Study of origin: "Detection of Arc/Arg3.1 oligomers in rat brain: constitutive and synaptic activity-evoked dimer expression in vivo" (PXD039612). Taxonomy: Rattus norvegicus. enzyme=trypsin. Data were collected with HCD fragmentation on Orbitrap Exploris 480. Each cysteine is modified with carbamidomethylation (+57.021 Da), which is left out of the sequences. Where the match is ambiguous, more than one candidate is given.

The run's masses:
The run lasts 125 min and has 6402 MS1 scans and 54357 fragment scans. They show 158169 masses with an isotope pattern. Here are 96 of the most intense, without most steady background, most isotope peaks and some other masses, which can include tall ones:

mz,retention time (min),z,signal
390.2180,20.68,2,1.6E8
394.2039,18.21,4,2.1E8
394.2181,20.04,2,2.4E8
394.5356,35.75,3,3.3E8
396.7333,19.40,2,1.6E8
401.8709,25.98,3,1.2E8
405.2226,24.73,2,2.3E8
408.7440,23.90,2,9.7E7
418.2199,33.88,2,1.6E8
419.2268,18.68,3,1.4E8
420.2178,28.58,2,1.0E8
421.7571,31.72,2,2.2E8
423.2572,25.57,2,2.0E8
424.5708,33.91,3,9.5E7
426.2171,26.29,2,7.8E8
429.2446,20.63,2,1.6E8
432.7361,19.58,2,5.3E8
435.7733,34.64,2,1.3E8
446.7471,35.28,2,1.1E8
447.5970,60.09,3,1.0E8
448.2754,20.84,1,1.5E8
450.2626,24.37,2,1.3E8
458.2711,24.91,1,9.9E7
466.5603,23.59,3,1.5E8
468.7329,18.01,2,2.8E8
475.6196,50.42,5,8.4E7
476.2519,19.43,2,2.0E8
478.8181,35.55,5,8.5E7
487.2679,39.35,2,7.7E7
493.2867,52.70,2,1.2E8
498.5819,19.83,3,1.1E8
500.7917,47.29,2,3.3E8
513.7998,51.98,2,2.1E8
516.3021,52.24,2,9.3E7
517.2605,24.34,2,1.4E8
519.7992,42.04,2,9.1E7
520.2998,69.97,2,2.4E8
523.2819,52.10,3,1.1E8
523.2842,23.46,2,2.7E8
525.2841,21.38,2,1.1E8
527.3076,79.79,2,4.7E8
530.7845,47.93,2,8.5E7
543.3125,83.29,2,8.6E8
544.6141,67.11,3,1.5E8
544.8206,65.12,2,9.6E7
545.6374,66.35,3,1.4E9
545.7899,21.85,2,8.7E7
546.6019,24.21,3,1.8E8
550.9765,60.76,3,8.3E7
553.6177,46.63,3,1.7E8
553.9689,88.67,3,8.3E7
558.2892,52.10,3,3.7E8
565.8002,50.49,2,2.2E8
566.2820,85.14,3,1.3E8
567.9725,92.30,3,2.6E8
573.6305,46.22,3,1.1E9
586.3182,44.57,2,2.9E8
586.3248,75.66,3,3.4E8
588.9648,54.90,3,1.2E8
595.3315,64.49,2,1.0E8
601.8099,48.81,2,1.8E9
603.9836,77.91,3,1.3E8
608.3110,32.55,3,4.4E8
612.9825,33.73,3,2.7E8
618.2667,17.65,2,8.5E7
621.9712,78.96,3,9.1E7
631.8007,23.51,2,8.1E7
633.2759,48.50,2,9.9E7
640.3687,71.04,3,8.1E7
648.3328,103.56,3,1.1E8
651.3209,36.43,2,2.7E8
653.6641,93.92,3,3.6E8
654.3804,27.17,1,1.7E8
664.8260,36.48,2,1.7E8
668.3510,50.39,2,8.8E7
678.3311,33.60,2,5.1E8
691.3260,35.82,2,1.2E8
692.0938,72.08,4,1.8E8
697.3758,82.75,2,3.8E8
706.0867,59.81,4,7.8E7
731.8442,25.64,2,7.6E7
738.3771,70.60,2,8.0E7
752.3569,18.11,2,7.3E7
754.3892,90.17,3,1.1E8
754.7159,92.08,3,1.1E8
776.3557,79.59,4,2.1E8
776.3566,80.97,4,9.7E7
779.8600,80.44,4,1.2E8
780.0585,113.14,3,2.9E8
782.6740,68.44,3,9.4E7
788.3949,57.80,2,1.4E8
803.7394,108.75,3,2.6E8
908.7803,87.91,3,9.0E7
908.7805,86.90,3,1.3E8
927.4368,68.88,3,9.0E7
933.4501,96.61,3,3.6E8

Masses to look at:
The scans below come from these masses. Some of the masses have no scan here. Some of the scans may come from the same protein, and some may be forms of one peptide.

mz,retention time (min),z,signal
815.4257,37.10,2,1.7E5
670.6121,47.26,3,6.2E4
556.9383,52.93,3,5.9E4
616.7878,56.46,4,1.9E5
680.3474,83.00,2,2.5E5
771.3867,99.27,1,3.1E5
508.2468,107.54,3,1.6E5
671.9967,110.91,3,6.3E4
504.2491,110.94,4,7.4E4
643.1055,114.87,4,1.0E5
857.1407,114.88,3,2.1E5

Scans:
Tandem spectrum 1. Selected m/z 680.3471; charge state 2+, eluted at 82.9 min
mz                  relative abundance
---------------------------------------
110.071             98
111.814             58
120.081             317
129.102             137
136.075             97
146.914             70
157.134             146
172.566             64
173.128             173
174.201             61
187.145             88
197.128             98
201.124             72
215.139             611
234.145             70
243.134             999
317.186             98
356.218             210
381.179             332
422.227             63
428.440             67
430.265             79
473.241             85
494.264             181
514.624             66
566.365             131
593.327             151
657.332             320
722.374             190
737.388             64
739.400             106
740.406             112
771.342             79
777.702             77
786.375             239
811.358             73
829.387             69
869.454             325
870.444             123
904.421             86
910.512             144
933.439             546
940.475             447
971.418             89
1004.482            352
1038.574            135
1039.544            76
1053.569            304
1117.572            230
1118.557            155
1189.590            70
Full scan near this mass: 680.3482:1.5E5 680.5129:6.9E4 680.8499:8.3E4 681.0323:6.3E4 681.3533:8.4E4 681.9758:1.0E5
Fragment annotation: 120.081 is immonium F; 129.102 is y1-H2O; 136.075 is immonium Y; 215.139 is a2; 234.145 is y2; 243.134 is b2; 356.218 is b3; 381.179 is y3; 430.265 is y4-CH4SO; 494.264 is y4; 593.327 is y5-CH4SO; 657.332 is y5; 722.374 is y6-CH4SO; 786.375 is y6; 933.439 is y7; 940.475 is y8-CH4SO; 1004.482 is y8; 1053.569 is y9-CH4SO; 1117.572 is y9
Putative IDs:
1. LELAFEYLM(+15.99)SK | 99%
Source protein: Sorting nexin-17 (Snx17, Q6AYS6)

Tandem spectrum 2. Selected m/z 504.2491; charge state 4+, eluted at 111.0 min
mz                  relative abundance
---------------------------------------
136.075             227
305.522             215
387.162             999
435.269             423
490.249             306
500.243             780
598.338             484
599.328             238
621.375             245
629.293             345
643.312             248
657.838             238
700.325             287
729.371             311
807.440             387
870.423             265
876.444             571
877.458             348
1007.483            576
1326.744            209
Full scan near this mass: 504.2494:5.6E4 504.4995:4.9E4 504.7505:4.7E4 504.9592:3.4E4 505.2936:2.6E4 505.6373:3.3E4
Fragment annotation: 136.075 is immonium Y; 387.162 is b3; 435.269 is y3; 500.243 is b4; 598.338 is y4; 629.293 is b5; 643.312 is b11²⁺; 657.838 is y10²⁺; 700.325 is b6; 729.371 is y5; 870.423 is b8; 876.444 is y6; 1007.483 is b9
Putative IDs:
1. RDDLEALGHMFMYFLR | 99%
Source protein: Casein kinase I isoform gamma-3 (Csnk1g3, Q62763) (or a close relative)

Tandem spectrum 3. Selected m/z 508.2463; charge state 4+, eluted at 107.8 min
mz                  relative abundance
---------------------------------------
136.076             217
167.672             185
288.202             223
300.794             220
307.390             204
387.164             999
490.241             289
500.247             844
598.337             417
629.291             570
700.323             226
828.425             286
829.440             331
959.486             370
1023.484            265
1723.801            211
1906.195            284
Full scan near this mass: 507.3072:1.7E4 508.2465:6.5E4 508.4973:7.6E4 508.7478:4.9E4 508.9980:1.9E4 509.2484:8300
Relative to scan 2, the neutral mass is about 15.99 Da heavier. Shared peaks include scan 2's b3, b4, b5, b6 and y4.
Fragment annotation: 136.076 is immonium Y; 288.202 is y2; 387.164 is b3; 500.247 is b4; 598.337 is y4; 629.291 is b5; 700.323 is b6; 959.486 is y7-CH4SO; 1023.484 is y7
Putative IDs:
1. RDDLEALGHMFM(+15.99)YFLR | 70%
2. RDDLEALGHM(+15.99)FMYFLR | 20%
Same sequence; the site is what is uncertain.
Source protein: Casein kinase I isoform gamma-3 (Csnk1g3, Q62763) (or a close relative)

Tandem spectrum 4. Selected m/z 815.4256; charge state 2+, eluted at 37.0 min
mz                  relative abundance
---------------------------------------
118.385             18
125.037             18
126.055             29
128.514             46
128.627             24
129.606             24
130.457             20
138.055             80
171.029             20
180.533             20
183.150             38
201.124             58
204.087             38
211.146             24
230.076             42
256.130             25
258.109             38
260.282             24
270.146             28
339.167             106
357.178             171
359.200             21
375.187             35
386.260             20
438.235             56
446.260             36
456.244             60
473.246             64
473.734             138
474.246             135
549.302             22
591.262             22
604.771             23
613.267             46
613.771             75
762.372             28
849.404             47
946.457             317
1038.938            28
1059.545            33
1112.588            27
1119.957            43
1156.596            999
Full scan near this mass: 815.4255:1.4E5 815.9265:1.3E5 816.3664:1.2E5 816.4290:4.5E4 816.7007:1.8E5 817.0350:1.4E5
Fragment annotation: 201.124 is b2; 270.146 is b3-H2O; 357.178 is b4-H2O; 359.200 is y3; 375.187 is b4; 456.244 is b5-H2O; 473.734 is y10²⁺; 762.372 is y8; 849.404 is y9; 946.457 is y10; 1059.545 is y11; 1156.596 is y12
Putative IDs:
1. VTSSVPLPSGGTSTPSR | 99%
Source protein: Sorting nexin-17 (Snx17, Q6AYS6)

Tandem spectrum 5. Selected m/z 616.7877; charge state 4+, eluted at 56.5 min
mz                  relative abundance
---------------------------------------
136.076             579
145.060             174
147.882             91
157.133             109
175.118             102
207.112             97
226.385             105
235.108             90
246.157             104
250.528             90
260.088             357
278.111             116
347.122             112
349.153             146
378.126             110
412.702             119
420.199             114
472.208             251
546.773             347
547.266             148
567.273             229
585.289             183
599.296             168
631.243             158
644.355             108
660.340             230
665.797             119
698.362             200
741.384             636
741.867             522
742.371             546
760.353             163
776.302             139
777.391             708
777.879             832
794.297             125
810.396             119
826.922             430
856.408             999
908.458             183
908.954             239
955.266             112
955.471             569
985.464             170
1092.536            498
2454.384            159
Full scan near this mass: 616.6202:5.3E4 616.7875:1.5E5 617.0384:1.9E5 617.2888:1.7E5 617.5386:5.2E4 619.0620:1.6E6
Fragment annotation: 136.076 is immonium Y; 145.060 is b2; 175.118 is y1; 207.112 is internal AY-CO; 235.108 is internal AY; 260.088 is b3; 278.111 is internal YN; 347.122 is b4; 349.153 is internal AYN; 420.199 is y7-NH3²⁺; 472.208 is y3; 546.773 is y9²⁺; 585.289 is y4; 631.243 is b8-H2O; 660.340 is y11²⁺; 741.384 is y6; 741.867 is y12²⁺; 742.371 is y12²⁺ M+1; 777.391 is y13²⁺; 794.297 is b9-H2O; 826.922 is y14²⁺; 856.408 is y7; 908.458 is y15²⁺; 908.954 is y15²⁺ M+1; 955.471 is y8; 1092.536 is y9
Putative IDs:
1. SGDSGGSTYVAYNIHVN(+0.98)GVLHCR | 98%
Source protein: Sorting nexin-17 (Snx17, Q6AYS6)

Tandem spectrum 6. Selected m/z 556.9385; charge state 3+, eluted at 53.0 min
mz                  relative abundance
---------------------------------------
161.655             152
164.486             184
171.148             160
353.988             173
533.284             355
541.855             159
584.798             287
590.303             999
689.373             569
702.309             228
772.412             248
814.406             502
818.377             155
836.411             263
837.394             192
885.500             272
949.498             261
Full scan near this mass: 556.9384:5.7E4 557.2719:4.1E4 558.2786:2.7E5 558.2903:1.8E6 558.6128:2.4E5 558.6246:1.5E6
Fragment annotation: 533.284 is y4; 590.303 is y5; 689.373 is y6; 702.309 is b9-H2O; 772.412 is y7-CH4SO; 836.411 is y7; 885.500 is y8-CH4SO; 949.498 is y8
Putative IDs:
1. GTGSSSSGVLM(+15.99)VGPNFR | 90%
Source protein: Casein kinase I isoform gamma-3 (Csnk1g3, Q62763)

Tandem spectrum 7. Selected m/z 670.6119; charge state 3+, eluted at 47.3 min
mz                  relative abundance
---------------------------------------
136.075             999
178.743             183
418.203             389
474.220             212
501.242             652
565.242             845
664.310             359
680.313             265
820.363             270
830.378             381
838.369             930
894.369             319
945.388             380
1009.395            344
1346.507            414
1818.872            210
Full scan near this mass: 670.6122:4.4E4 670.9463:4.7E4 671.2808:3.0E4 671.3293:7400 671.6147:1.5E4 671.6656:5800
Fragment annotation: 136.075 is immonium Y; 418.203 is y3; 501.242 is y4-CH4SO; 565.242 is y4; 664.310 is y5; 680.313 is b5; 820.363 is b7-H2O; 838.369 is b7; 894.369 is y7; 945.388 is y8-CH4SO; 1009.395 is y8; 1346.507 is b11
Putative IDs:
1. KSYWDSAYDDDVM(+15.99)ENR | 90%
Source protein: Sorting nexin-17 (Snx17, Q6AYS6)

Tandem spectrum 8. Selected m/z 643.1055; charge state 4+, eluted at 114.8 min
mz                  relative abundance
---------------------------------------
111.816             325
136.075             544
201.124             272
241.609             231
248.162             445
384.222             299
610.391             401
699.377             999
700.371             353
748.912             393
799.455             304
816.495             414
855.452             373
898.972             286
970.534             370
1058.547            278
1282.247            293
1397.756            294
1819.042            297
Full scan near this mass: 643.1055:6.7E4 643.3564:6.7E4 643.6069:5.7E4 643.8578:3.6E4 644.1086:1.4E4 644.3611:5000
Fragment annotation: 136.075 is immonium Y; 201.124 is internal TV; 248.162 is y2; 384.222 is b4; 610.391 is b6; 699.377 is y12²⁺; 748.912 is y13²⁺; 816.495 is y7; 898.972 is y16²⁺; 1397.756 is y12
Putative IDs:
1. VGLNLLYAQTVSDIEHGWILVTK | 90%
Source protein: Sorting nexin-17 (Snx17, Q6AYS6)

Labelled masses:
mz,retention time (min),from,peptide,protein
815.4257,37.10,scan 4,VTSSVPLPSGGTSTPSR,Snx17
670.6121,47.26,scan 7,KSYWDSAYDDDVM(+15.99)ENR,Snx17
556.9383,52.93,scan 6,GTGSSSSGVLM(+15.99)VGPNFR,Csnk1g3
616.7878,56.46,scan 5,SGDSGGSTYVAYNIHVN(+0.98)GVLHCR,Snx17
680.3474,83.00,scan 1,LELAFEYLM(+15.99)SK,Snx17
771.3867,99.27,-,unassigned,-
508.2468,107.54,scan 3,RDDLEALGHMFM(+15.99)YFLR (site uncertain),Csnk1g3 (or a close relative)
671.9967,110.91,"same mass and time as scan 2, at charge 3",RDDLEALGHMFMYFLR,Csnk1g3 (or a close relative)
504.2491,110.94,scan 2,RDDLEALGHMFMYFLR,Csnk1g3 (or a close relative)
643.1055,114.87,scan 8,VGLNLLYAQTVSDIEHGWILVTK,Snx17
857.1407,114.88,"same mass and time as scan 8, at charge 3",VGLNLLYAQTVSDIEHGWILVTK,Snx17

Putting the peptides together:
- Scans 1, 4, 5, 7 and 8: 5 peptides of Sorting nexin-17 (Snx17, Q6AYS6). These scans cover residues 12-34, 203-241, 323-339 and 346-356 of its 470 residues.
- Scans 2, 3 and 6: 2 peptides of Casein kinase I isoform gamma-3 (Csnk1g3, Q62763). These scans cover residues 28-44 and 229-244 of its 448 residues. 1 of the peptides could also come from a close relative.